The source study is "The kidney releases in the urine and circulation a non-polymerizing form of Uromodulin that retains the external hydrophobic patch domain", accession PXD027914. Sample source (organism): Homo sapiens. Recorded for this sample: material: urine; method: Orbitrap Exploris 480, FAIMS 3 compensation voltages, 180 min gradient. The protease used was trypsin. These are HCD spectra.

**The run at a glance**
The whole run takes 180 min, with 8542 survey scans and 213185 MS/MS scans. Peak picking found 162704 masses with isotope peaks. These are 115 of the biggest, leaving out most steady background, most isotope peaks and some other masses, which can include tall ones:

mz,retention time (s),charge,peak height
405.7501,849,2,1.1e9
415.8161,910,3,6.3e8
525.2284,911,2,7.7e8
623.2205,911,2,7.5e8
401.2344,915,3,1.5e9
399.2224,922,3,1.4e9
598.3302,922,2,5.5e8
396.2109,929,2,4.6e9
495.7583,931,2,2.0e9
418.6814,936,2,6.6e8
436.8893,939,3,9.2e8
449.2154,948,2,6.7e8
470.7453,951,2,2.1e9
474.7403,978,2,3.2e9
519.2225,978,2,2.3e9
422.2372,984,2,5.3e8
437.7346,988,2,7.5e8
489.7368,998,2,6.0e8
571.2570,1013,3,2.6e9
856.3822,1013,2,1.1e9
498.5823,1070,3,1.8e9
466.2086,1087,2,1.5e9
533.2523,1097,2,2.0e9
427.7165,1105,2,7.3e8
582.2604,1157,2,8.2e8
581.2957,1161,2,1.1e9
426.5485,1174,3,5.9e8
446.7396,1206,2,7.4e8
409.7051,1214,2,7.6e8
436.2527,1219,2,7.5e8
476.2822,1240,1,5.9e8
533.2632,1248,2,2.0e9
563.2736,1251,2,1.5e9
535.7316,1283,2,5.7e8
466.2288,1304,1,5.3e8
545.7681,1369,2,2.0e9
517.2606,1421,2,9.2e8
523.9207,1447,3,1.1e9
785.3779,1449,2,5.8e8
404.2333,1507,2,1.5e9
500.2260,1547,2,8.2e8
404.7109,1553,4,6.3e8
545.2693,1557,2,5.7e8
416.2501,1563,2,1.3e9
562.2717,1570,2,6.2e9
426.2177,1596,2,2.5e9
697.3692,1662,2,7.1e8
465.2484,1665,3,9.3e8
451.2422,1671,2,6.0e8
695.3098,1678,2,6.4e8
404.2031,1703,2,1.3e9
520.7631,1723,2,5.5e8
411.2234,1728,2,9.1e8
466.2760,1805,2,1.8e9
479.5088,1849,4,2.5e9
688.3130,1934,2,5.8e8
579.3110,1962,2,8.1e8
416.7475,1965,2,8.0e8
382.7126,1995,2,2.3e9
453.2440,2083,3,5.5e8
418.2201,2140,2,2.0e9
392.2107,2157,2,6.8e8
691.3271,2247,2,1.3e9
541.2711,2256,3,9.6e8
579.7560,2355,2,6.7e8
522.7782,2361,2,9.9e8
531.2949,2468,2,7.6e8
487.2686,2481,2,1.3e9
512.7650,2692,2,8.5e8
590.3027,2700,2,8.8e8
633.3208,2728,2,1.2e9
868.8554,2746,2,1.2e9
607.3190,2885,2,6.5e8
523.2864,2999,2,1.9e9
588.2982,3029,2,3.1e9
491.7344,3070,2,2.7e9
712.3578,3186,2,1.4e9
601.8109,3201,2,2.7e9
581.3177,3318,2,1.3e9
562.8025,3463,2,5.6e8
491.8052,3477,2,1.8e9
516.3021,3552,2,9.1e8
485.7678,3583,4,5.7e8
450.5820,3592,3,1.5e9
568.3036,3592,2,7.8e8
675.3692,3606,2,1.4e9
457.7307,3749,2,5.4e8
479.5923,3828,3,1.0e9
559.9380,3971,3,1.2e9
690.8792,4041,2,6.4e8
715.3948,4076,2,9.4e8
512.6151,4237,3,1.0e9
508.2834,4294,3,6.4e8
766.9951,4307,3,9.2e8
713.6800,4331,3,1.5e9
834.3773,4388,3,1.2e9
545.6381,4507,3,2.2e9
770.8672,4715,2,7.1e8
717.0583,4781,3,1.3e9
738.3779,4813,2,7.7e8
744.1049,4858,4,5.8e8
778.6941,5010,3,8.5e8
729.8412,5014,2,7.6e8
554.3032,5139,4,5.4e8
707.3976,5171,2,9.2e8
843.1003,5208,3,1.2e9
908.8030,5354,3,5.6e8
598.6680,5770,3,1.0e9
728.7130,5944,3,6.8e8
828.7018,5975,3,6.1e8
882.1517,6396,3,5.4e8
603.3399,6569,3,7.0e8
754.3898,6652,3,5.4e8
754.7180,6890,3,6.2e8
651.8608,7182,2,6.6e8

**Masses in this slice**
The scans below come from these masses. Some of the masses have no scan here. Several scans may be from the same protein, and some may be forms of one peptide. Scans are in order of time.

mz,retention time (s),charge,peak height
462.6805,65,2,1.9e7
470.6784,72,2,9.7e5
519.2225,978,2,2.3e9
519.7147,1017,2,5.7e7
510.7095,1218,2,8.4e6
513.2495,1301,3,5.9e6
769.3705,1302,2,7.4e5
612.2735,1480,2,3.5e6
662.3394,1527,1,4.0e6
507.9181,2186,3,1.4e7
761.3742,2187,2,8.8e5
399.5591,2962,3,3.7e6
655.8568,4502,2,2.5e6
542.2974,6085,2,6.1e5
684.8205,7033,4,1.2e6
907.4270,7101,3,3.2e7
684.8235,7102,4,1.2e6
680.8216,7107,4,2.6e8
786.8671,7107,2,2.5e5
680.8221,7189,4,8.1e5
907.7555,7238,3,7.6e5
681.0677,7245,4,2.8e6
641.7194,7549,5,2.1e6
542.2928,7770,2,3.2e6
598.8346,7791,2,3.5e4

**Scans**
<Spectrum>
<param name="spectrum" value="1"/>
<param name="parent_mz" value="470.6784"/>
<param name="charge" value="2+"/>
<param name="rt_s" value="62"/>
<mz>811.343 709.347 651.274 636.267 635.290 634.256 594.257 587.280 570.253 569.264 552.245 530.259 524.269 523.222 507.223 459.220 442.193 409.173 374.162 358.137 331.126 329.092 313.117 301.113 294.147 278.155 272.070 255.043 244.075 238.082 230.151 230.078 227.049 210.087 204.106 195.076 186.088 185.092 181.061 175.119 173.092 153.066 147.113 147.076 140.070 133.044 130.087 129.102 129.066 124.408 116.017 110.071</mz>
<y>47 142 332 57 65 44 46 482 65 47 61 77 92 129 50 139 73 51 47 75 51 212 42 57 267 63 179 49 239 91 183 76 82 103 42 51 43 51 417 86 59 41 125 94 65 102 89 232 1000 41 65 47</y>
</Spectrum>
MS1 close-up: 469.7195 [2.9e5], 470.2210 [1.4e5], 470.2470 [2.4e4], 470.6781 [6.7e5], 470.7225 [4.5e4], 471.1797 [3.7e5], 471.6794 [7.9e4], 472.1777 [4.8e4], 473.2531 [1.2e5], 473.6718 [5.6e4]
Fragment assignments: 147.113 y1 +K, 294.147 y2 +M(+15.99), 409.173 y3 +D, 523.222 y4 +N, 594.257 y5 +A, 651.274 y6 +G, 129.102 y1-H2O, 130.087 y1-NH3, 230.151 y2-CH4SO, 459.220 y4-CH4SO, 530.259 y5-CH4SO, 587.280 y6-CH4SO, 634.256 y6-NH3, 272.070 b2-H2O, 329.092 b3-H2O, 301.113 internal AND, 358.137 internal GAND, 133.044 immonium C(cam)
First choice: EC(+57.02)GANDM(+15.99)K (near certain, 99%)

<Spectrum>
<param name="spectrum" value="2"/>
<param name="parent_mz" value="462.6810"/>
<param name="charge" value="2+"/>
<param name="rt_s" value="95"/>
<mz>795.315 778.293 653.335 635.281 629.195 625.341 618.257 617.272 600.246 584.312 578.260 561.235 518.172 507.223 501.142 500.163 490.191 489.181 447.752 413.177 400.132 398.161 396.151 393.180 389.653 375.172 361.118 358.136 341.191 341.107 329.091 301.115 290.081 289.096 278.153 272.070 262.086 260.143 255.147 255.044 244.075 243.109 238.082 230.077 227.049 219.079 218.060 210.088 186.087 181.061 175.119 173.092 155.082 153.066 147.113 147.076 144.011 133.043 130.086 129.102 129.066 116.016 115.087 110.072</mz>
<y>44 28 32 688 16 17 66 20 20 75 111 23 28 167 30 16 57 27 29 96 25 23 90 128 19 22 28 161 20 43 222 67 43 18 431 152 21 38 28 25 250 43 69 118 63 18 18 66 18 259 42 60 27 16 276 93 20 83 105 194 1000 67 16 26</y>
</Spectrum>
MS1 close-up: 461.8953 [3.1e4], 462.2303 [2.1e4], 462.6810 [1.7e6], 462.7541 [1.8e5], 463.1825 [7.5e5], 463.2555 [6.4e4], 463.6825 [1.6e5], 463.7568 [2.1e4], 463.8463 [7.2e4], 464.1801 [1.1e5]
Against scan 1, the neutral mass is about 15.99 Da lighter. The peaks in common include scan 1's y1. Shifted by that mass: scan 1's y2 to 278.153, y3 to 393.180, y4 to 507.223, y5 to 578.260, y6 to 635.281.
Fragment assignments: 147.113 y1 +K, 278.153 y2 +M, 393.180 y3 +D, 507.223 y4 +N, 578.260 y5 +A, 635.281 y6 +G, 795.315 y7 +C(+57.02), 398.161 y7²⁺, 290.081 b2 +EC(+57.02), 129.102 y1-H2O, 130.086 y1-NH3, 260.143 y2-H2O, 375.172 y3-H2O, 490.191 y4-NH3, 561.235 y5-NH3, 617.272 y6-H2O, 618.257 y6-NH3, 778.293 y7-NH3, 272.070 b2-H2O, 329.091 b3-H2O, 400.132 b4-H2O, 629.195 b6-H2O, 262.086 a2, 129.066 internal GA, 186.087 internal AN, 218.060 internal C(+57.02)G, 230.077 internal ND, 243.109 internal GAN, 289.096 internal C(+57.02)GA, 301.115 internal AND, 358.136 internal GAND, 361.118 internal NDM, 133.043 immonium C(cam)
First choice: EC(+57.02)GANDMK (near certain, 99%)

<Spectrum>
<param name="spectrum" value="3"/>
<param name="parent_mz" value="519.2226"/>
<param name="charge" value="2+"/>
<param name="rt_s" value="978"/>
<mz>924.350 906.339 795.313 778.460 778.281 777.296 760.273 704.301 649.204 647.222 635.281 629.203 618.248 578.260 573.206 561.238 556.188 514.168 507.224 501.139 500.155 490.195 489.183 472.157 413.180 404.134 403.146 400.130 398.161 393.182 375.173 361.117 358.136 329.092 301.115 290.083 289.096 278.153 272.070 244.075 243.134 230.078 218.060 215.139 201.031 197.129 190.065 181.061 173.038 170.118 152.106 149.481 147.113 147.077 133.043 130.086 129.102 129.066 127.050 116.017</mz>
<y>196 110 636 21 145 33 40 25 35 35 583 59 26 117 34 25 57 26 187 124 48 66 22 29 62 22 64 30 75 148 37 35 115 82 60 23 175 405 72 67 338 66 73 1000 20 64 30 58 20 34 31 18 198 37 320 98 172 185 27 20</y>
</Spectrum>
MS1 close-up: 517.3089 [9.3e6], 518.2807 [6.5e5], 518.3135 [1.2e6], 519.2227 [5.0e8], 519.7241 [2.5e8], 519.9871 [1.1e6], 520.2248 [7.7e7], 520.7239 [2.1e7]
Compared with scan 2, this peptide measures about 113.08 Da heavier. Recurring here: scan 2's y1, y2, y3, y4, y5, y6, y7 and y7²⁺.
Fragment assignments: 147.113 y1 +K, 278.153 y2 +M, 393.182 y3 +D, 507.224 y4 +N, 578.260 y5 +A, 635.281 y6 +G, 795.313 y7 +C(+57.02), 398.161 y7²⁺, 924.350 y8 +E, 243.134 b2 +LE, 129.102 y1-H2O, 130.086 y1-NH3, 490.195 y4-NH3, 561.238 y5-NH3, 777.296 y7-H2O, 778.281 y7-NH3, 906.339 y8-H2O, 215.139 a2, 375.173 a3, 129.066 internal GA, 190.065 internal C(+57.02)G-CO, 218.060 internal C(+57.02)G, 230.078 internal ND, 272.070 internal EC(+57.02)-H2O, 289.096 internal C(+57.02)GA, 290.083 internal EC(+57.02), 301.115 internal AND, 358.136 internal GAND, 361.117 internal NDM, 133.043 immonium C(cam)
First choice: LEC(+57.02)GANDMK (near certain, 99%)

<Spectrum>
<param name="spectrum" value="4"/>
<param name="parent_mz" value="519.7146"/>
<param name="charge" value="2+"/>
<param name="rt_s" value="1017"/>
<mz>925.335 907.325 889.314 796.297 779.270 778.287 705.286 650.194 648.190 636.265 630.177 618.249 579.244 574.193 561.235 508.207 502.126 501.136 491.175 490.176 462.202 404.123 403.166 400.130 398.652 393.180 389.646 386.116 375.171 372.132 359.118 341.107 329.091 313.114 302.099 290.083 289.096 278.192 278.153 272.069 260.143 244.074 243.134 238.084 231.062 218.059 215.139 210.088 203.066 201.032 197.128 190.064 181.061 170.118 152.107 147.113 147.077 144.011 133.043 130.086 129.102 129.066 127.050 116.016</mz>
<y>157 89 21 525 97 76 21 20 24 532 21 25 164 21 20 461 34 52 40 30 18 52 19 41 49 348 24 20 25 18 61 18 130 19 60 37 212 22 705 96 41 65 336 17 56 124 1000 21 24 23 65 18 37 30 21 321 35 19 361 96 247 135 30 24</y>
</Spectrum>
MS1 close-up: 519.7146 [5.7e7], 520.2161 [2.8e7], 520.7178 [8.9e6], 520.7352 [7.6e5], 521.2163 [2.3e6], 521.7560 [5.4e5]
Compared with scan 3, the neutral mass is about 0.98 Da heavier. Recurring here: that scan's b2, y1, y2 and y3. Shifted by that mass, divided by the ion's charge: scan 3's y4 to 508.207, y5 to 579.244, y6 to 636.265, y7 to 796.297, y7²⁺ to 398.652.
Fragment assignments: 147.113 y1 +K, 278.153 y2 +M, 393.180 y3 +D, 508.207 y4 +N(+0.98), 579.244 y5 +A, 636.265 y6 +G, 796.297 y7 +C(+57.02), 398.652 y7²⁺, 925.335 y8 +E, 243.134 b2 +LE, 403.166 b3 +C(+57.02), 129.102 y1-H2O, 130.086 y1-NH3, 260.143 y2-H2O, 491.175 y4-NH3, 561.235 y5-H2O, 618.249 y6-H2O, 778.287 y7-H2O, 779.270 y7-NH3, 389.646 y7-H2O²⁺, 907.325 y8-H2O, 215.139 a2, 375.171 a3, 129.066 internal GA, 190.064 internal C(+57.02)G-CO, 203.066 internal N(+0.98)D-CO, 218.059 internal C(+57.02)G, 231.062 internal N(+0.98)D, 289.096 internal C(+57.02)GA, 302.099 internal AN(+0.98)D, 359.118 internal GAN(+0.98)D, 404.123 internal C(+57.02)GAN(+0.98), 133.043 immonium C(cam)
First choice: LEC(+57.02)GAN(+0.98)DMK (near certain, 99%)

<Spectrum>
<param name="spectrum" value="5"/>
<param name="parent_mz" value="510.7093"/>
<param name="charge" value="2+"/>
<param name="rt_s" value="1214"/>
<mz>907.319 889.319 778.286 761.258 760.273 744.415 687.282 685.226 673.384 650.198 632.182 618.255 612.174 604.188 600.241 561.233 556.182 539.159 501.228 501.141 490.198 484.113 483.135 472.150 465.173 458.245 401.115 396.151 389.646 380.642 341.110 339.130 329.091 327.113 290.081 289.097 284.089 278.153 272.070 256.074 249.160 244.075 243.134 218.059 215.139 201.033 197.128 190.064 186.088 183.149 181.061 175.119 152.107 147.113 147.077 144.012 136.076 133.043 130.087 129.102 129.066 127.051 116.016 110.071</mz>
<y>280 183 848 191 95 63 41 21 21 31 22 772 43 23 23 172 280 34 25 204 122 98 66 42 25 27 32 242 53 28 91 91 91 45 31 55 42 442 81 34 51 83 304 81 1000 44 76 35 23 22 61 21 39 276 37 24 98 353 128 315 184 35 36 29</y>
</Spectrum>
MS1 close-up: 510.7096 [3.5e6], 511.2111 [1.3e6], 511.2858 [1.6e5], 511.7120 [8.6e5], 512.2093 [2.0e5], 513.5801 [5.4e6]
Relative to scan 3, this peptide measures about 17.03 Da lighter. Recurring here: scan 3's b2, y1 and y2. Shifted by that mass, divided by the ion's charge: that scan's y4 to 490.198, y5 to 561.233, y6 to 618.255, y7 to 778.286, y7²⁺ to 389.646.
Fragment assignments: 147.113 y1 +K, 278.153 y2 +M, 490.198 y4 +N(-17.03)D, 561.233 y5 +A, 618.255 y6 +G, 778.286 y7 +C(+57.02), 389.646 y7²⁺, 907.319 y8 +E, 243.134 b2 +LE, 129.102 y1-H2O, 130.087 y1-NH3, 600.241 y6-H2O, 760.273 y7-H2O, 761.258 y7-NH3, 380.642 y7-H2O²⁺, 889.319 y8-H2O, 215.139 a2, 129.066 internal GA, 190.064 internal C(+57.02)G-CO, 218.059 internal C(+57.02)G, 272.070 internal EC(+57.02)-H2O, 284.089 internal AN(-17.03)D, 289.097 internal C(+57.02)GA, 290.081 internal EC(+57.02), 341.110 internal GAN(-17.03)D, 133.043 immonium C(cam)
First choice: LEC(+57.02)GAN(-17.03)DMK (likely, 75%)

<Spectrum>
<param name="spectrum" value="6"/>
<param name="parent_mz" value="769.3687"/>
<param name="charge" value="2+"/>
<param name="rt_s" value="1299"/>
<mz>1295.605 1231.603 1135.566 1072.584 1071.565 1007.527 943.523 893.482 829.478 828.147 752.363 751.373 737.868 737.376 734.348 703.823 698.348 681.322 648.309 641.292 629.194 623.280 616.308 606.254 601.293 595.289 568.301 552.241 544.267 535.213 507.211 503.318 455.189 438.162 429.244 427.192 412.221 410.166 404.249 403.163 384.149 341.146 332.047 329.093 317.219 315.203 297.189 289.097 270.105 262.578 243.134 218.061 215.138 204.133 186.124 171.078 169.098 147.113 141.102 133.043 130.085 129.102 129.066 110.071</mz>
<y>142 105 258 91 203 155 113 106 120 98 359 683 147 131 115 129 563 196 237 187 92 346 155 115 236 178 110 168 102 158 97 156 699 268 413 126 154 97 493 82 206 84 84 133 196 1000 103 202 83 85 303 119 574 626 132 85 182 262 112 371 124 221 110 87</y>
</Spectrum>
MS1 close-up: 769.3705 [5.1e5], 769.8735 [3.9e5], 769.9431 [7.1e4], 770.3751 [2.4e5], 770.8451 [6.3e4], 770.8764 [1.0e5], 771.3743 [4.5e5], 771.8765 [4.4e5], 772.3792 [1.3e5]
Compared with scan 3, the neutral mass is about 500.29 Da heavier. The peaks in common include scan 3's b2 and y1. Shifted by that mass, divided by the ion's charge: scan 3's y3 to 893.482 (y8 here), y4 to 1007.527 (y9 here), y6 to 1135.566 (y11 here), y7 to 1295.605 (y12 here), y7²⁺ to 648.309 (y12²⁺ here).
Fragment assignments: 147.113 y1 +K, 204.133 y2 +G, 317.219 y3 +L, 404.249 y4 +S, 503.318 y5 +V, 893.482 y8 +DM(+15.99)K, 1007.527 y9 +N, 1135.566 y11 +GA, 568.301 y11²⁺, 1295.605 y12 +C(+57.02), 648.309 y12²⁺, 243.134 b2 +LE, 403.163 b3 +C(+57.02), 129.102 y1-H2O, 130.085 y1-NH3, 186.124 y2-H2O, 829.478 y8-CH4SO, 943.523 y9-CH4SO, 1231.603 y12-CH4SO, 616.308 y12-CH4SO²⁺, 703.823 y13-H2O²⁺, 215.138 a2, 737.376 parent-CH4SO²⁺, 289.097 internal C(+57.02)GA, 315.203 internal KVS, 133.043 immonium C(cam)
First choice: LEC(+57.02)GANDM(+15.99)KVSLGK (near certain, 99%)

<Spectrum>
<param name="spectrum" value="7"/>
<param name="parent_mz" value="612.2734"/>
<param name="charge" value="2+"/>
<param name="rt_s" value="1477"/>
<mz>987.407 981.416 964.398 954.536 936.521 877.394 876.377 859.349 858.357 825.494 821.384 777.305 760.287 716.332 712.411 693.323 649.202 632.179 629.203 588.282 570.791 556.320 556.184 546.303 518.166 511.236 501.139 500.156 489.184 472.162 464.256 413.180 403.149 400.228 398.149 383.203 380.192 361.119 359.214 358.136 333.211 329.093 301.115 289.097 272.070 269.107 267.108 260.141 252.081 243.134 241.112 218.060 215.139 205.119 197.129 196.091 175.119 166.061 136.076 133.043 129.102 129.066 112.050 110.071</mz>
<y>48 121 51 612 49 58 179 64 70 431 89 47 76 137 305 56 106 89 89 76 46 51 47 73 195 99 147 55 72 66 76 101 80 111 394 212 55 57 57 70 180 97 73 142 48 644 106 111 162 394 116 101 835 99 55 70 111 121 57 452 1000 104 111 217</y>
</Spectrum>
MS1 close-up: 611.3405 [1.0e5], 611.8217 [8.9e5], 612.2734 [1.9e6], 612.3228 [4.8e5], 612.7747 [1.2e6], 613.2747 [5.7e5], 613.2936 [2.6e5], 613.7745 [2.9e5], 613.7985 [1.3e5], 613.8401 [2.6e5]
Relative to scan 3, this peptide measures about 186.10 Da heavier. The peaks in common include scan 3's b2. Shifted by that mass: that scan's y1 to 333.211 (y3 here), y2 to 464.256 (y4 here), y4 to 693.323 (y6 here), y6 to 821.384 (y8 here), y7 to 981.416 (y9 here).
Fragment assignments: 205.119 y2 +VS, 333.211 y3 +K, 464.256 y4 +M, 693.323 y6 +ND, 821.384 y8 +GA, 981.416 y9 +C(+57.02), 243.134 b2 +LE, 760.287 b7, 964.398 y9-NH3, 215.139 a2, 133.043 immonium C(cam)
First choice: LEC(+57.02)GANDMKVS (very likely, 85%)

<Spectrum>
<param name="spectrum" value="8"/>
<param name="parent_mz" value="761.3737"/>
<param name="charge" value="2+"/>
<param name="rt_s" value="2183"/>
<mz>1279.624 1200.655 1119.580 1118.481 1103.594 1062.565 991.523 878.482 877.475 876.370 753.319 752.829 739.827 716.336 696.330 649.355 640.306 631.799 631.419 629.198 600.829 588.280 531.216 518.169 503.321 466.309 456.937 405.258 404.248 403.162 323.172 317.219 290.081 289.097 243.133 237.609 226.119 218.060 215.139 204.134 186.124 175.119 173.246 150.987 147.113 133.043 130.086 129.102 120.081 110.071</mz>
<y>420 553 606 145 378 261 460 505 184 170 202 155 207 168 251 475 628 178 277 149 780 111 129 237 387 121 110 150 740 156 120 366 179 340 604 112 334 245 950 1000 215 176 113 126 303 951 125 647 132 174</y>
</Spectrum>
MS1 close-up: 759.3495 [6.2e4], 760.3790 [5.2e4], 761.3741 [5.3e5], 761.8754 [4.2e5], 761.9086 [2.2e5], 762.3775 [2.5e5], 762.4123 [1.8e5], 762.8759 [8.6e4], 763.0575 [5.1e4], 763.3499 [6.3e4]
Compared with scan 6, the neutral mass is about 15.99 Da lighter. The peaks in common include scan 6's b2, b3, y1, y2, y3, y4 and y5. Moved by the same mass, divided by the ion's charge: that scan's y8 to 877.475, y9 to 991.523, y11 to 1119.580, y12 to 1279.624, y12²⁺ to 640.306.
Fragment assignments: 147.113 y1 +K, 204.134 y2 +G, 317.219 y3 +L, 404.248 y4 +S, 503.321 y5 +V, 631.419 y6 +K, 877.475 y8 +DM, 991.523 y9 +N, 1062.565 y10 +A, 1119.580 y11 +G, 1279.624 y12 +C(+57.02), 640.306 y12²⁺, 243.133 b2 +LE, 403.162 b3 +C(+57.02), 531.216 b5 +GA, 1118.481 b10, 129.102 y1-H2O, 130.086 y1-NH3, 186.124 y2-H2O, 631.799 y12-NH3²⁺, 696.330 y13-NH3²⁺, 215.139 a2, 218.060 internal C(+57.02)G, 289.097 internal C(+57.02)GA, 290.081 internal EC(+57.02), 133.043 immonium C(cam)
First choice: LEC(+57.02)GANDMKVSLGK (near certain, 99%)

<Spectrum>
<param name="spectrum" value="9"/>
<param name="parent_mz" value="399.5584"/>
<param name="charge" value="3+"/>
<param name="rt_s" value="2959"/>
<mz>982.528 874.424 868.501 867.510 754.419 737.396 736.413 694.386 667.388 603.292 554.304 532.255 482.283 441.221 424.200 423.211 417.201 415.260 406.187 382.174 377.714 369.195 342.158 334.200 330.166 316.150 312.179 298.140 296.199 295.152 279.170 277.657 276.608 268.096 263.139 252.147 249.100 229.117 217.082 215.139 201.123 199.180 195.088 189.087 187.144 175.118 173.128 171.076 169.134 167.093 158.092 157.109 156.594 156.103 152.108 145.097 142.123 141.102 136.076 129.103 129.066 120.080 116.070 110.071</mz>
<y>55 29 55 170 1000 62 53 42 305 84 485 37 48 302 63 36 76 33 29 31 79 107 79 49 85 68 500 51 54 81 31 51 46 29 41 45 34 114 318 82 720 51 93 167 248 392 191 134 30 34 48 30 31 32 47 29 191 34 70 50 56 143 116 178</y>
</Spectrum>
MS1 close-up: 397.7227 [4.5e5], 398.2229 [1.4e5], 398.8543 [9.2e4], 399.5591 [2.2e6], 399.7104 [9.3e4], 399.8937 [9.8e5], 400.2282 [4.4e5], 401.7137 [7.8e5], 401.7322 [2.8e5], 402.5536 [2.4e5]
Fragment assignments: 175.118 y1 +R, 312.179 y2 +H, 156.594 y2²⁺, 441.221 y3 +E, 554.304 y4 +L, 277.657 y4²⁺, 667.388 y5 +L, 334.200 y5²⁺, 754.419 y6 +S, 377.714 y6²⁺, 867.510 y7 +I, 982.528 y8 +D, 215.139 b2 +IT, 330.166 b3 +D, 157.109 y1-H2O, 158.092 y1-NH3, 295.152 y2-NH3, 423.211 y3-H2O, 424.200 y3-NH3, 736.413 y6-H2O, 737.396 y6-NH3, 369.195 y6-NH3²⁺, 187.144 a2, 173.128 internal IS-CO, 189.087 internal TD-CO, 201.123 internal IS, 217.082 internal TD, 229.117 internal DI, 298.140 internal DIS-H2O, 316.150 internal DIS, 417.201 internal TDIS, 110.071 immonium H
First choice: ITDISLLEHR (near certain, 99%)

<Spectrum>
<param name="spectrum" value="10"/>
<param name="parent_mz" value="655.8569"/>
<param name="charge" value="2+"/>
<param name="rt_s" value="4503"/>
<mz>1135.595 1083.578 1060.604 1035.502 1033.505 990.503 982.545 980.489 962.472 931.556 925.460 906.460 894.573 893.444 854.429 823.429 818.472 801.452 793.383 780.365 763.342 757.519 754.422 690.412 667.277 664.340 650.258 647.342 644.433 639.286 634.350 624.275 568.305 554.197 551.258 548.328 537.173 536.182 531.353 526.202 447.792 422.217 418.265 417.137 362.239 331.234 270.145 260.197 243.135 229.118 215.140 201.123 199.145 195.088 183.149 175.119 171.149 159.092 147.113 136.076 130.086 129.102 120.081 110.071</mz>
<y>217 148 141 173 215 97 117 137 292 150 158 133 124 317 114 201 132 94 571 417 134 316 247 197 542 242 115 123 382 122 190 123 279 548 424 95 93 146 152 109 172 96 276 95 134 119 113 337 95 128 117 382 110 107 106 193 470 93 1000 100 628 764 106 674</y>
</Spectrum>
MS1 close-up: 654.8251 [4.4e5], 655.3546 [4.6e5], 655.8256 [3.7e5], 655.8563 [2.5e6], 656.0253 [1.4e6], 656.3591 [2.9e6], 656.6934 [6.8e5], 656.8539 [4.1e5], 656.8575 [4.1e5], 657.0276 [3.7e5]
Fragment assignments: 175.119 y1 +R, 754.422 y6, 982.545 y8 +DI, 1083.578 y9 +T, 647.342 parent-NH3²⁺, 110.071 immonium H
First choice: NITDISLLEHR (toss-up, 40%)

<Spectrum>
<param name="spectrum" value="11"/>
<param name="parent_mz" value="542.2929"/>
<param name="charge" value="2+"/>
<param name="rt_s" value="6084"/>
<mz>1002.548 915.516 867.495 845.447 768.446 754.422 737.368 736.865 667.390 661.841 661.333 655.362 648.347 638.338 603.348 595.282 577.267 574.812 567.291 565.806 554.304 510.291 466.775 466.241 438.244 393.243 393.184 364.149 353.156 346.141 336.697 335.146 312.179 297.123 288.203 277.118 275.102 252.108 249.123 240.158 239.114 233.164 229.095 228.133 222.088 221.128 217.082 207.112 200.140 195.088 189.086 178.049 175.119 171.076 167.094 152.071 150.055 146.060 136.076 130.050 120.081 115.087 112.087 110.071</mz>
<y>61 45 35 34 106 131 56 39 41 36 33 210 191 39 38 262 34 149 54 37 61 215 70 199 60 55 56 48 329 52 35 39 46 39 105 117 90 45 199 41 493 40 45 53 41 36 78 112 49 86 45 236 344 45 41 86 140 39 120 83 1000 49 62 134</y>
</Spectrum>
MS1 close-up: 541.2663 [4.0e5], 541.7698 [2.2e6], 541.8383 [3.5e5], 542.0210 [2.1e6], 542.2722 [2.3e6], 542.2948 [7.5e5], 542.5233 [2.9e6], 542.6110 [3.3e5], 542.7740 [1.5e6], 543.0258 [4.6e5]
Compared with scan 9, this peptide measures about 113.08 Da lighter. Shared peaks include that scan's y1, y2, y4, y5, y6 and y7. Moved by the same mass: that scan's b3 to 217.082 (b2 here).
Fragment assignments: 175.119 y1 +R, 312.179 y2 +H, 554.304 y4 +LE, 667.390 y5 +L, 754.422 y6 +S, 867.495 y7 +I, 217.082 b2 +TD, 189.086 a2, 110.071 immonium H, 112.087 immonium R-NH3
First choice: TDISLLEHR (very likely, 90%)

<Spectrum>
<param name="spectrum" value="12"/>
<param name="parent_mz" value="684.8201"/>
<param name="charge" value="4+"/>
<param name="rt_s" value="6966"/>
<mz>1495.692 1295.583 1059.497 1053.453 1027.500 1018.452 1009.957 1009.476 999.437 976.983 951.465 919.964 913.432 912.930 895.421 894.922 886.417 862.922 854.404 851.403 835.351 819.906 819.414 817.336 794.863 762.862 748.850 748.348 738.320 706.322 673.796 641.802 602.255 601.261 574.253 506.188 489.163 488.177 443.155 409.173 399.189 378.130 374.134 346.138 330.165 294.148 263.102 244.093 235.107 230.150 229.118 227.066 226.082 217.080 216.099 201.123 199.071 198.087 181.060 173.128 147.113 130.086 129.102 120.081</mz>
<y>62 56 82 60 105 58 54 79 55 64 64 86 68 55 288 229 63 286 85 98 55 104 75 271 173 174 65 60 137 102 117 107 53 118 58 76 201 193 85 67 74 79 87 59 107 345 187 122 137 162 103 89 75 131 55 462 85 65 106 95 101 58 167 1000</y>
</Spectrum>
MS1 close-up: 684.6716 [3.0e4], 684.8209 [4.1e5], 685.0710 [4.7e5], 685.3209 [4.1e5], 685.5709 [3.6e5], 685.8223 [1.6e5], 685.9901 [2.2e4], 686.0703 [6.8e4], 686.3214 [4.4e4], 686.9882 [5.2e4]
Against scan 1, the neutral mass is about 1795.91 Da heavier. Shared peaks include that scan's y1, y2 and y3.
Fragment assignments: 147.113 y1 +K, 294.148 y2 +M(+15.99), 409.173 y3 +D, 673.796 y11²⁺, 738.320 y12²⁺ +E, 794.863 y13²⁺ +L, 851.403 y14²⁺ +L, 894.922 y15²⁺ +S, 951.465 y16²⁺ +I, 1059.497 y18²⁺ +TD, 244.093 b2 +QD, 506.188 b4 +FN(+0.98), 835.351 b7 +ITD, 1295.583 b22²⁺, 129.102 y1-H2O, 130.086 y1-NH3, 230.150 y2-CH4SO, 641.802 y11-CH4SO²⁺, 706.322 y12-CH4SO²⁺, 762.862 y13-CH4SO²⁺, 862.922 y15-CH4SO²⁺, 886.417 y15-NH3²⁺, 1027.500 y18-CH4SO²⁺, 226.082 b2-H2O, 227.066 b2-NH3, 374.134 b3-NH3, 488.177 b4-H2O, 489.163 b4-NH3, 601.261 b5-H2O, 817.336 b7-H2O, 216.099 a2, 173.128 internal IS-CO, 199.071 internal TD-H2O, 201.123 internal IS, 217.080 internal TD, 229.118 internal N(+0.98)I, 235.107 internal DF-CO, 263.102 internal DF, 330.165 internal N(+0.98)IT, 378.130 internal DFN(+0.98), 120.081 immonium F, 895.421 y15²⁺+i
First choice: QDFN(+0.98)ITDISLLEHRLEC(+57.02)GANDM(+15.99)K (very likely, 95%)

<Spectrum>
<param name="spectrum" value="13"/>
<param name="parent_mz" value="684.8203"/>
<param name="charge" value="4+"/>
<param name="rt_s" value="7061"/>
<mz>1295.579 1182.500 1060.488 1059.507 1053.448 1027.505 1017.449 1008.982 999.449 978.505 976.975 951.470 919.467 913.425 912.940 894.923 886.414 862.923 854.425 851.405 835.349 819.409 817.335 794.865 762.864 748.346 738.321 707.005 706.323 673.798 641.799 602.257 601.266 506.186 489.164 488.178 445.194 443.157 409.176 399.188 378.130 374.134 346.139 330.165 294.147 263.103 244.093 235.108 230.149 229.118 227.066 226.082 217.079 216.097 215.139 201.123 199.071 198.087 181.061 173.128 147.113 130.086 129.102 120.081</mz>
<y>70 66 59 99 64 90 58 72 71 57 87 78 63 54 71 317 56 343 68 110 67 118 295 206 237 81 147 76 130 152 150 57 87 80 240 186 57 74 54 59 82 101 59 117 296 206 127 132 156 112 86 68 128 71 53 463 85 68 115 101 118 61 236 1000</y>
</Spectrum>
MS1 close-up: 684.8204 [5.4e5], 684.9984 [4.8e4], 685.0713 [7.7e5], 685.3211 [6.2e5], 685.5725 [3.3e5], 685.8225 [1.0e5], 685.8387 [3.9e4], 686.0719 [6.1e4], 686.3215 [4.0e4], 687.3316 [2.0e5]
Same precursor as scan 12, but 2 min later. Shared peaks include that scan's y3, y11²⁺, y12²⁺, y13²⁺, y14²⁺, y15²⁺, y16²⁺ and y18²⁺.
Fragment assignments: 147.113 y1 +K, 294.147 y2 +M(+15.99), 409.176 y3 +D, 1053.448 y9, 673.798 y11²⁺ +HR, 738.321 y12²⁺ +E, 794.865 y13²⁺ +L, 851.405 y14²⁺ +L, 894.923 y15²⁺ +S, 951.470 y16²⁺ +I, 1008.982 y17²⁺ +D, 1059.507 y18²⁺ +T, 244.093 b2 +QD, 506.186 b4 +FN(+0.98), 835.349 b7 +ITD, 1295.579 b22²⁺, 129.102 y1-H2O, 130.086 y1-NH3, 230.149 y2-CH4SO, 641.799 y11-CH4SO²⁺, 706.323 y12-CH4SO²⁺, 762.864 y13-CH4SO²⁺, 819.409 y14-CH4SO²⁺, 862.923 y15-CH4SO²⁺, 886.414 y15-NH3²⁺, 919.467 y16-CH4SO²⁺, 976.975 y17-CH4SO²⁺, 1027.505 y18-CH4SO²⁺, 226.082 b2-H2O, 227.066 b2-NH3, 374.134 b3-NH3, 488.178 b4-H2O, 489.164 b4-NH3, 601.266 b5-H2O, 817.335 b7-H2O, 1017.449 b9-H2O, 216.097 a2, 173.128 internal IS-CO, 201.123 internal IS, 215.139 internal IT, 229.118 internal N(+0.98)I, 235.108 internal DF-CO, 263.103 internal DF, 330.165 internal N(+0.98)IT, 378.130 internal DFN(+0.98), 445.194 internal N(+0.98)ITD, 120.081 immonium F
First choice: QDFN(+0.98)ITDISLLEHRLEC(+57.02)GANDM(+15.99)K (very likely, 95%)

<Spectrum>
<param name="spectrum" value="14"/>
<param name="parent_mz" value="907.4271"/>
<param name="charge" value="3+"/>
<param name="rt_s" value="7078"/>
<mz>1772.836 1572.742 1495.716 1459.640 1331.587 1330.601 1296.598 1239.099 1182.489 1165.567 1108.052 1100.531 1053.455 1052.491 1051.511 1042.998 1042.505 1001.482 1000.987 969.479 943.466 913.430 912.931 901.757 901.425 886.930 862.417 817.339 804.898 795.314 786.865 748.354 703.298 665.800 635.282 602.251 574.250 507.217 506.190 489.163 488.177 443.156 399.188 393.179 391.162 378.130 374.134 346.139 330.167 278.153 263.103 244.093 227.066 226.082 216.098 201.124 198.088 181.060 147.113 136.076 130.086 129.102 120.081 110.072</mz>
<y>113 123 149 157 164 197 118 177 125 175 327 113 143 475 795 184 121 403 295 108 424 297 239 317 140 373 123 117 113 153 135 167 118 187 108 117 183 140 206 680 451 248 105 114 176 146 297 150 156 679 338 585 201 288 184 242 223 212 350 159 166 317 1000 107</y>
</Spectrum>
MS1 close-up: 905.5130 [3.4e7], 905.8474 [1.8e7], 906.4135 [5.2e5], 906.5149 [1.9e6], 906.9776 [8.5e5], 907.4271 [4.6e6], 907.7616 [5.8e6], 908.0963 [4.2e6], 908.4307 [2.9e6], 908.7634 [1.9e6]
Against scan 12, the neutral mass is about 15.99 Da lighter. Shared peaks include that scan's b2, b4 and y1. Moved by the same mass, divided by the ion's charge: scan 12's y2 to 278.153, y3 to 393.179, y11²⁺ to 665.800, y13²⁺ to 786.865, y15²⁺ to 886.930.
Fragment assignments: 147.113 y1 +K, 278.153 y2 +M, 393.179 y3 +D, 507.217 y4 +N, 635.282 y6 +GA, 795.314 y7 +C(+57.02), 1330.601 y11, 665.800 y11²⁺, 1459.640 y12 +E, 1572.742 y13 +L, 786.865 y13²⁺, 1772.836 y15 +SL, 886.930 y15²⁺, 943.466 y16²⁺ +I, 1000.987 y17²⁺ +D, 1051.511 y18²⁺ +T, 1108.052 y19²⁺ +I, 1165.567 y20²⁺ +N(+0.98), 1239.099 y21²⁺ +F, 1296.598 y22²⁺ +D, 244.093 b2 +QD, 391.162 b3 +F, 506.190 b4 +N(+0.98), 129.102 y1-H2O, 130.086 y1-NH3, 1042.505 y18-H2O²⁺, 1042.998 y18-NH3²⁺, 226.082 b2-H2O, 227.066 b2-NH3, 374.134 b3-NH3, 488.177 b4-H2O, 489.163 b4-NH3, 602.251 b5-NH3, 703.298 b6-NH3, 817.339 b7-H2O, 216.098 a2, 901.425 parent-H2O³⁺, 901.757 parent-NH3³⁺, 201.124 internal IS, 263.103 internal DF, 330.167 internal N(+0.98)IT, 378.130 internal DFN(+0.98), 110.072 immonium H, 120.081 immonium F, 1001.482 y17²⁺+i
First choice: QDFN(+0.98)ITDISLLEHRLEC(+57.02)GANDMK (near certain, 99%)

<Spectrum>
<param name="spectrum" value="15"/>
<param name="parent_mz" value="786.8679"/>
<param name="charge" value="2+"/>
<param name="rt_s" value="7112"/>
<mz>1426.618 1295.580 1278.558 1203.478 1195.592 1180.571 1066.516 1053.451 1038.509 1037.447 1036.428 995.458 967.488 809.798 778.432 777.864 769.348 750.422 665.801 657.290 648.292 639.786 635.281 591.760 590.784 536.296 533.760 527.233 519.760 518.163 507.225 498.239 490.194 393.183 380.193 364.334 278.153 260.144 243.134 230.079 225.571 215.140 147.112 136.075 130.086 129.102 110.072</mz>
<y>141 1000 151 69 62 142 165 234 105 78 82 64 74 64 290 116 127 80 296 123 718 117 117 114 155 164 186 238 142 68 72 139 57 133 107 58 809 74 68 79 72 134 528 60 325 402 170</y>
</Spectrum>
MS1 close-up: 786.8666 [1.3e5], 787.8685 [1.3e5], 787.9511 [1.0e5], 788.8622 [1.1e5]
Against scan 3, this peptide measures about 535.29 Da heavier. The peaks in common include that scan's b2, y1, y2, y3, y4 and y6. Shifted by that mass, divided by the ion's charge: that scan's y7²⁺ to 665.801 (y11²⁺ here).
Fragment assignments: 147.112 y1 +K, 278.153 y2 +M, 393.183 y3 +D, 507.225 y4 +N, 635.281 y6 +GA, 1037.447 y9 +LEC(+57.02), 665.801 y11²⁺ +HR, 243.134 b2 +LE, 380.193 b3 +H, 536.296 b4 +R, 778.432 b6 +LE, 995.458 b8 +C(+57.02)G, 498.239 b8²⁺, 1066.516 b9 +A, 533.760 b9²⁺, 1180.571 b10 +N, 590.784 b10²⁺, 1295.580 b11 +D, 648.292 b11²⁺, 1426.618 b12 +M, 129.102 y1-H2O, 130.086 y1-NH3, 260.144 y2-H2O, 490.194 y4-NH3, 657.290 y11-NH3²⁺, 1278.558 b11-NH3, 639.786 b11-NH3²⁺, 215.140 a2, 750.422 a6, 1038.509 a9, 777.864 parent-H2O²⁺, 230.079 internal ND, 110.072 immonium H
First choice: LEHRLEC(+57.02)GANDMK (near certain, 99%)

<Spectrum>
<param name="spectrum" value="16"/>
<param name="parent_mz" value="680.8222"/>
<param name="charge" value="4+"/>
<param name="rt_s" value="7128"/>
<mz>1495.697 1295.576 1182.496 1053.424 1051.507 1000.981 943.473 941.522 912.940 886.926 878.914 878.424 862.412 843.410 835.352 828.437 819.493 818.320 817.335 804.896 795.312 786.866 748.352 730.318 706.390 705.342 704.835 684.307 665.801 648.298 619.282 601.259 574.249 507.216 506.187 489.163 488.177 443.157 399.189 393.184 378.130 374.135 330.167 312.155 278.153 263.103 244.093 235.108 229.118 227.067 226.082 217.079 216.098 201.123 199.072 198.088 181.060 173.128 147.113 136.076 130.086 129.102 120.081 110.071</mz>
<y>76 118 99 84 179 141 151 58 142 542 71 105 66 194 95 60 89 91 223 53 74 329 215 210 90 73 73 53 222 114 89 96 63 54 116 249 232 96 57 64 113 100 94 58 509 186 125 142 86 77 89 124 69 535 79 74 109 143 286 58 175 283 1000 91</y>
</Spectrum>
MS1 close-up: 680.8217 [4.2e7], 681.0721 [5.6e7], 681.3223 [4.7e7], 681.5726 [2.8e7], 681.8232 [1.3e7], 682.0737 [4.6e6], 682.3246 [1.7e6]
The same neutral mass as scan 14, at another charge. Recurring here: that scan's y4, y7, y11²⁺, y13²⁺, y15²⁺, y16²⁺, y17²⁺ and y18²⁺.
Fragment assignments: 147.113 y1 +K, 278.153 y2 +M, 393.184 y3 +D, 507.216 y4 +N, 795.312 y7 +C(+57.02)GA, 665.801 y11²⁺, 730.318 y12²⁺ +E, 786.866 y13²⁺ +L, 843.410 y14²⁺ +L, 886.926 y15²⁺ +S, 943.473 y16²⁺ +I, 1000.981 y17²⁺ +D, 1051.507 y18²⁺ +T, 244.093 b2 +QD, 506.187 b4 +FN(+0.98), 619.282 b5 +I, 835.352 b7 +TD, 129.102 y1-H2O, 130.086 y1-NH3, 878.424 y15-NH3²⁺, 226.082 b2-H2O, 227.067 b2-NH3, 374.135 b3-NH3, 488.177 b4-H2O, 489.163 b4-NH3, 601.259 b5-H2O, 817.335 b7-H2O, 818.320 b7-NH3, 216.098 a2, 173.128 internal IS-CO, 201.123 internal IS, 229.118 internal N(+0.98)I, 235.108 internal DF-CO, 263.103 internal DF, 312.155 internal N(+0.98)IT-H2O, 330.167 internal N(+0.98)IT, 378.130 internal DFN(+0.98), 110.071 immonium H, 120.081 immonium F
First choice: QDFN(+0.98)ITDISLLEHRLEC(+57.02)GANDMK (near certain, 98%)

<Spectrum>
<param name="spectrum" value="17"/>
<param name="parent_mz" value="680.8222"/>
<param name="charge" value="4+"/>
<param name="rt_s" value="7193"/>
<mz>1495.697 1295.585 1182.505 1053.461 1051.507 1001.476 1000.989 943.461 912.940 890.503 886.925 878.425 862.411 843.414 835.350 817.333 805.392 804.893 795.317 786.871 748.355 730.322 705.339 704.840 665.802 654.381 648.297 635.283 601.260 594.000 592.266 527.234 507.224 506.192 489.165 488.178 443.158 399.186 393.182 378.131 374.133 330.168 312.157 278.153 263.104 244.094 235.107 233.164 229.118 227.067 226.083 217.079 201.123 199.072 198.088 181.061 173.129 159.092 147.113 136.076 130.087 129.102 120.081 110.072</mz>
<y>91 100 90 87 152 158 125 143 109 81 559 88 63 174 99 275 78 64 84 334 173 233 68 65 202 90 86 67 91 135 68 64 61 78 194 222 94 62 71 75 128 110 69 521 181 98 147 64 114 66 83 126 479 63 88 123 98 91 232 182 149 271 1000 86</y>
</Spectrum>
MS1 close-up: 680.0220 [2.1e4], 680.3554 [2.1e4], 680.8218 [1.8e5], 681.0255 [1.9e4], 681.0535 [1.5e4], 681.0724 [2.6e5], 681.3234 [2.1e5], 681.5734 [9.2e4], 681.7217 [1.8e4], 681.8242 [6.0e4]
The same precursor as scan 16. Recurring here: that scan's y11²⁺, y12²⁺, y13²⁺, y14²⁺, y15²⁺, y16²⁺, y17²⁺ and y18²⁺.
Fragment assignments: 147.113 y1 +K, 278.153 y2 +M, 393.182 y3 +D, 507.224 y4 +N, 635.283 y6 +GA, 795.317 y7 +C(+57.02), 665.802 y11²⁺, 730.322 y12²⁺ +E, 786.871 y13²⁺ +L, 843.414 y14²⁺ +L, 886.925 y15²⁺ +S, 943.461 y16²⁺ +I, 1000.989 y17²⁺ +D, 1051.507 y18²⁺ +T, 244.094 b2 +QD, 506.192 b4 +FN(+0.98), 835.350 b7 +ITD, 129.102 y1-H2O, 130.087 y1-NH3, 878.425 y15-NH3²⁺, 226.083 b2-H2O, 227.067 b2-NH3, 374.133 b3-NH3, 488.178 b4-H2O, 489.165 b4-NH3, 601.260 b5-H2O, 817.333 b7-H2O, 173.129 internal IS-CO, 201.123 internal IS, 229.118 internal N(+0.98)I, 235.107 internal DF-CO, 263.104 internal DF, 312.157 internal N(+0.98)IT-H2O, 330.168 internal N(+0.98)IT, 378.131 internal DFN(+0.98), 110.072 immonium H, 120.081 immonium F
First choice: QDFN(+0.98)ITDISLLEHRLEC(+57.02)GANDMK (near certain, 98%)

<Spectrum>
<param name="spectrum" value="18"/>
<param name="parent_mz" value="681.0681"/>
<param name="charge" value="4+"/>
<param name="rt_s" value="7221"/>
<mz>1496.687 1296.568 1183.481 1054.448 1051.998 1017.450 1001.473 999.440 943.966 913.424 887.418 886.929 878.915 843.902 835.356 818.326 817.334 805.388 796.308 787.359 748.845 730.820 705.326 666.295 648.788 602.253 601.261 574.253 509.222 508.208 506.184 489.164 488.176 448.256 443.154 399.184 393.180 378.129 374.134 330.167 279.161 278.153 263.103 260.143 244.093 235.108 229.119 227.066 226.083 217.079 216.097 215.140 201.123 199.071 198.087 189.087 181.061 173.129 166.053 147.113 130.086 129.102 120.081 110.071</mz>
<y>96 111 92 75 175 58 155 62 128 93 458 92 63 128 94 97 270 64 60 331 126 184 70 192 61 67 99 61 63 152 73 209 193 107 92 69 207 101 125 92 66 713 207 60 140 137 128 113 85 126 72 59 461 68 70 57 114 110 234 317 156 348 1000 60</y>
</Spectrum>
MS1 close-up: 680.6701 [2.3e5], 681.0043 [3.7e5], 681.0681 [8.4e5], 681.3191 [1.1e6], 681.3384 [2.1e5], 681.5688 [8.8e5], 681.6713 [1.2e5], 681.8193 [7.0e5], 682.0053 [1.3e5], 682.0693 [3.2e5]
Compared with scan 16, the neutral mass is about 0.98 Da heavier. Shared peaks include that scan's b2, b4, b7, y1, y2 and y3. Moved by the same mass, divided by the ion's charge: scan 16's y4 to 508.208, y11²⁺ to 666.295, y12²⁺ to 730.820, y13²⁺ to 787.359, y14²⁺ to 843.902.
Fragment assignments: 147.113 y1 +K, 278.153 y2 +M, 393.180 y3 +D, 508.208 y4 +N(+0.98), 666.295 y11²⁺, 730.820 y12²⁺ +E, 787.359 y13²⁺ +L, 843.902 y14²⁺ +L, 887.418 y15²⁺ +S, 943.966 y16²⁺ +I, 1001.473 y17²⁺ +D, 1051.998 y18²⁺ +T, 244.093 b2 +QD, 506.184 b4 +FN(+0.98), 835.356 b7 +ITD, 129.102 y1-H2O, 130.086 y1-NH3, 260.143 y2-H2O, 226.083 b2-H2O, 227.066 b2-NH3, 374.134 b3-NH3, 488.176 b4-H2O, 489.164 b4-NH3, 601.261 b5-H2O, 602.253 b5-NH3, 817.334 b7-H2O, 818.326 b7-NH3, 1017.450 b9-H2O, 216.097 a2, 173.129 internal IS-CO, 201.123 internal IS, 215.140 internal IT, 229.119 internal N(+0.98)I, 235.108 internal DF-CO, 263.103 internal DF, 330.167 internal N(+0.98)IT, 378.129 internal DFN(+0.98), 110.071 immonium H, 120.081 immonium F
First choice: QDFN(+0.98)ITDISLLEHRLEC(+57.02)GAN(+0.98)DMK (near certain, 98%)

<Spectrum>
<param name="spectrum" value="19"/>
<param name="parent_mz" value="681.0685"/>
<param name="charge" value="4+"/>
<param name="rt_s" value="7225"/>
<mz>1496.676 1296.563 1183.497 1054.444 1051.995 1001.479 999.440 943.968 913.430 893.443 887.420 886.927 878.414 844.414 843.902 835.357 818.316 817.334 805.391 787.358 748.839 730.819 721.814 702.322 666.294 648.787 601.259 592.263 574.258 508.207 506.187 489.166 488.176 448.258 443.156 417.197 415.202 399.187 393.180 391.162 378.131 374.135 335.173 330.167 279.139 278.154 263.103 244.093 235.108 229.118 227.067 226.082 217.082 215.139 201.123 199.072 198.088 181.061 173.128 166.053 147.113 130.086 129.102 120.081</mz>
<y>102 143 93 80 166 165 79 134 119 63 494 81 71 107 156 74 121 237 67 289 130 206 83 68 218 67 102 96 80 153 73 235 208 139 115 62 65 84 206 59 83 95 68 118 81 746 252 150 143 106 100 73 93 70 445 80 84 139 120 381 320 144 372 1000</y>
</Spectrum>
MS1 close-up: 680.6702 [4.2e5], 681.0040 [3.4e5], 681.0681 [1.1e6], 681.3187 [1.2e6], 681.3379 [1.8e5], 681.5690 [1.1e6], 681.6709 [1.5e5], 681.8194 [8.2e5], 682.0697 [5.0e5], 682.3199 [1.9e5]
Same precursor as scan 18 and at about the same time. The peaks in common include scan 18's y11²⁺, y12²⁺, y13²⁺, y14²⁺, y15²⁺, y16²⁺, y17²⁺ and y18²⁺.
Fragment assignments: 147.113 y1 +K, 278.154 y2 +M, 393.180 y3 +D, 508.207 y4 +N(+0.98), 666.294 y11²⁺, 730.819 y12²⁺ +E, 787.358 y13²⁺ +L, 843.902 y14²⁺ +L, 887.420 y15²⁺ +S, 943.968 y16²⁺ +I, 1001.479 y17²⁺ +D, 1051.995 y18²⁺ +T, 244.093 b2 +QD, 391.162 b3 +F, 506.187 b4 +N(+0.98), 129.102 y1-H2O, 130.086 y1-NH3, 721.814 y12-H2O²⁺, 878.414 y15-H2O²⁺, 226.082 b2-H2O, 227.067 b2-NH3, 374.135 b3-NH3, 488.176 b4-H2O, 489.166 b4-NH3, 601.259 b5-H2O, 817.334 b7-H2O, 818.316 b7-NH3, 173.128 internal IS-CO, 199.072 internal TD-H2O, 201.123 internal IS, 215.139 internal IT, 217.082 internal TD, 229.118 internal N(+0.98)I, 235.108 internal DF-CO, 263.103 internal DF, 330.167 internal N(+0.98)IT, 378.131 internal DFN(+0.98), 417.197 internal TDIS, 120.081 immonium F
First choice: QDFN(+0.98)ITDISLLEHRLEC(+57.02)GAN(+0.98)DMK (near certain, 99%)

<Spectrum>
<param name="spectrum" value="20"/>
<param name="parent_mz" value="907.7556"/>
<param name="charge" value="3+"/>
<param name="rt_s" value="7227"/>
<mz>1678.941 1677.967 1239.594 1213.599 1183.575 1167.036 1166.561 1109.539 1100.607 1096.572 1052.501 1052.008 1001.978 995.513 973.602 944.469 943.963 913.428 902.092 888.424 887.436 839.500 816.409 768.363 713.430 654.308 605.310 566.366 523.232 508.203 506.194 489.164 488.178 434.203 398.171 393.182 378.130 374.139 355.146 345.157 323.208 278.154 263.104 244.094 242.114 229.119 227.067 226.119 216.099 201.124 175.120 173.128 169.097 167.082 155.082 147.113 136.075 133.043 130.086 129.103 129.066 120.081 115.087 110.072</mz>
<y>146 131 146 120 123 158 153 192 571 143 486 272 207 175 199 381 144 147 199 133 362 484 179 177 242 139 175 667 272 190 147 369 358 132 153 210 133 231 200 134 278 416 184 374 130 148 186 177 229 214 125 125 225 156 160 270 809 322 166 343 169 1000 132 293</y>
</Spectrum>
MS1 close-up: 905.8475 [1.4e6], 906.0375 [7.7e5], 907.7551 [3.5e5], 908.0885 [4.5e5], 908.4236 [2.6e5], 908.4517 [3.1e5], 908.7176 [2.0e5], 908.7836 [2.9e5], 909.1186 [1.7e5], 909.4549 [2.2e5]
The same neutral mass as scan 19, in a different charge state and at about the same time. The peaks in common include scan 19's b2, b4, y1, y2, y3, y4, y16²⁺ and y18²⁺.
Fragment assignments: 147.113 y1 +K, 278.154 y2 +M, 393.182 y3 +D, 508.203 y4 +N(+0.98), 943.963 y16²⁺, 1052.008 y18²⁺ +TD, 1239.594 y21²⁺ +FN(+0.98)I, 244.094 b2 +QD, 506.194 b4 +FN(+0.98), 129.103 y1-H2O, 130.086 y1-NH3, 227.067 b2-NH3, 374.139 b3-NH3, 488.178 b4-H2O, 489.164 b4-NH3, 216.099 a2, 902.092 parent-NH3³⁺, 378.130 internal DFN(+0.98), 110.072 immonium H, 120.081 immonium F, 133.043 immonium C(cam), 1052.501 y18²⁺+i
First choice: QDFN(+0.98)ITDISLLEHRLEC(+57.02)GAN(+0.98)DMK (very likely, 85%)

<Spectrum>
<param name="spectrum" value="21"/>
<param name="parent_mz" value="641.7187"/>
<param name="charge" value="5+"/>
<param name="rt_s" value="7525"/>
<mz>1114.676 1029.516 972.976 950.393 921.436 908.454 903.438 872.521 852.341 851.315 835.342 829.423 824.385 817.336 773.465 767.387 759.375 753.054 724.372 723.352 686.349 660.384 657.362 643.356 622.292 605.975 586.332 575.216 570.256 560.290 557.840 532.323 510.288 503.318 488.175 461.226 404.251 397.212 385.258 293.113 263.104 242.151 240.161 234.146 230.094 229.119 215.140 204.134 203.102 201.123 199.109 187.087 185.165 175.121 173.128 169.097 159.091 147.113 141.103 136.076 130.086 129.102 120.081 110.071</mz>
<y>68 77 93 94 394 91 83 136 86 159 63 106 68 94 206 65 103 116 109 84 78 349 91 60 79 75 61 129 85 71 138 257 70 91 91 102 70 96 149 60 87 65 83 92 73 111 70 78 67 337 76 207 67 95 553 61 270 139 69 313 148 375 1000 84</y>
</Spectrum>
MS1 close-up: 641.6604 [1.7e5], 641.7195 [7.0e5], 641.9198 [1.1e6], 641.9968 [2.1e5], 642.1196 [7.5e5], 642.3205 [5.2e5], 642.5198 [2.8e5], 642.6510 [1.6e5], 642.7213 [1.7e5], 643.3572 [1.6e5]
Fragment assignments: 147.113 y1 +K, 204.134 y2 +G, 404.251 y4 +SL, 503.318 y5 +V, 560.290 y15³⁺, 908.454 y16²⁺ +H, 605.975 y16³⁺, 972.976 y17²⁺ +E, 1029.516 y18²⁺ +L, 724.372 y19³⁺ +L, 829.423 y22³⁺ +DIS, 129.102 y1-H2O, 130.086 y1-NH3, 488.175 b4-NH3, 817.336 b7-NH3, 110.071 immonium H, 120.081 immonium F
First choice: QDFNITDISLLEHRLEC(+57.02)GAN(+0.98)DMKVSLGK (long shot, 35%)

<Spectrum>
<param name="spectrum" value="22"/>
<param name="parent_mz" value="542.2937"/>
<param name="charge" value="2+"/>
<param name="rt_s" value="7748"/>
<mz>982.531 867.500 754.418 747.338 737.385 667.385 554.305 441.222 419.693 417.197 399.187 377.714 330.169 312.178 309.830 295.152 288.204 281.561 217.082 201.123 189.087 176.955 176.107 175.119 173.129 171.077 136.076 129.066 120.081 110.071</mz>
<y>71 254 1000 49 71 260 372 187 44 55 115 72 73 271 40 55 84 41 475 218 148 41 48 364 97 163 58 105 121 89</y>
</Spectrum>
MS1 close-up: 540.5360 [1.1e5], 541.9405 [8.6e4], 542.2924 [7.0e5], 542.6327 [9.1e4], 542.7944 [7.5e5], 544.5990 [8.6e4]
The same precursor as scan 11, but 28 min later. Recurring here: that scan's b2, y1, y2, y4, y5, y6 and y7.
Fragment assignments: 175.119 y1 +R, 312.178 y2 +H, 441.222 y3 +E, 554.305 y4 +L, 667.385 y5 +L, 754.418 y6 +S, 377.714 y6²⁺, 867.500 y7 +I, 982.531 y8 +D, 217.082 b2 +TD, 330.169 b3 +I, 417.197 b4 +S, 295.152 y2-NH3, 399.187 b4-H2O, 189.087 a2, 173.129 internal IS-CO, 201.123 internal IS, 110.071 immonium H
First choice: TDISLLEHR (near certain, 99%)

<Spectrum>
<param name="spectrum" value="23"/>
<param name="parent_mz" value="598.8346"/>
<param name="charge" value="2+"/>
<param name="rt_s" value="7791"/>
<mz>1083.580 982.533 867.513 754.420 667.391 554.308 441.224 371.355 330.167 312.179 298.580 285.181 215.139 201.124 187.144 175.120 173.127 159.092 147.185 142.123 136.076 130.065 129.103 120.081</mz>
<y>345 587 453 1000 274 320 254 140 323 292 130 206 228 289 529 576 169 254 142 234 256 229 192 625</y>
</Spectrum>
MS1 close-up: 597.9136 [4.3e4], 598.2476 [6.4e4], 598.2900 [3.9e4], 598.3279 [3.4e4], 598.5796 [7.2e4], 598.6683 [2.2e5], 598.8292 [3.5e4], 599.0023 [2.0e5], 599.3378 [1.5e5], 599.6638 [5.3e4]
The same neutral mass as scan 9, at another charge, but 81 min later. Shared peaks include scan 9's y1, y2, y3, y4, y5, y6, y7 and y8.
Fragment assignments: 175.120 y1 +R, 312.179 y2 +H, 441.224 y3 +E, 554.308 y4 +L, 667.391 y5 +L, 754.420 y6 +S, 867.513 y7 +I, 982.533 y8 +D, 1083.580 y9 +T, 215.139 b2 +IT, 330.167 b3 +D, 187.144 a2, 173.127 internal IS-CO, 201.124 internal IS
First choice: ITDISLLEHR (near certain, 99%)

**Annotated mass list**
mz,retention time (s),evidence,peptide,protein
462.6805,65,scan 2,EC(+57.02)GANDMK,UMOD
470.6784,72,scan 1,EC(+57.02)GANDM(+15.99)K,UMOD
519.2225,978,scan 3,LEC(+57.02)GANDMK,UMOD
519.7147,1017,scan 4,LEC(+57.02)GAN(+0.98)DMK,UMOD
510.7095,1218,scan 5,LEC(+57.02)GAN(-17.03)DMK (uncertain),"UMOD, if the peptide is right"
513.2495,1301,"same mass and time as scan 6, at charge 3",LEC(+57.02)GANDM(+15.99)KVSLGK,UMOD
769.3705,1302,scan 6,LEC(+57.02)GANDM(+15.99)KVSLGK,UMOD
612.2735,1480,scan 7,LEC(+57.02)GANDMKVS,UMOD
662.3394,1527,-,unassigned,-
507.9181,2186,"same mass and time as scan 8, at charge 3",LEC(+57.02)GANDMKVSLGK,UMOD
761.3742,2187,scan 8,LEC(+57.02)GANDMKVSLGK,UMOD
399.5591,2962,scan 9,ITDISLLEHR,UMOD
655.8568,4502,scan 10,NITDISLLEHR (only a guess),"UMOD, if the peptide is right"
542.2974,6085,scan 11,TDISLLEHR,UMOD
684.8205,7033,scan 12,QDFN(+0.98)ITDISLLEHRLEC(+57.02)GANDM(+15.99)K,UMOD
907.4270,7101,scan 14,QDFN(+0.98)ITDISLLEHRLEC(+57.02)GANDMK,UMOD
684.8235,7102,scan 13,QDFN(+0.98)ITDISLLEHRLEC(+57.02)GANDM(+15.99)K,UMOD
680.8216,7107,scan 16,QDFN(+0.98)ITDISLLEHRLEC(+57.02)GANDMK,UMOD
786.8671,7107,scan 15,LEHRLEC(+57.02)GANDMK,UMOD
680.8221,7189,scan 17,QDFN(+0.98)ITDISLLEHRLEC(+57.02)GANDMK,UMOD
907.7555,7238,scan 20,QDFN(+0.98)ITDISLLEHRLEC(+57.02)GAN(+0.98)DMK,UMOD
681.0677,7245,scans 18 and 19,QDFN(+0.98)ITDISLLEHRLEC(+57.02)GAN(+0.98)DMK,UMOD
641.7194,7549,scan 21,QDFNITDISLLEHRLEC(+57.02)GAN(+0.98)DMKVSLGK (only a guess),"UMOD, if the peptide is right"
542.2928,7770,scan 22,TDISLLEHR,UMOD
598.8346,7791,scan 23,ITDISLLEHR,UMOD

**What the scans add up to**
- Scans 1, 2, 3, 4, 6, 7, 8, 9, 11, 12, 13, 14, 15, 16, 17, 18, 19, 20, 22 and 23: 8 peptides of Uromodulin (UMOD, P07911). These scans cover residues 319-346 of its 640 residues. Scans 5, 10 and 21 may belong here too.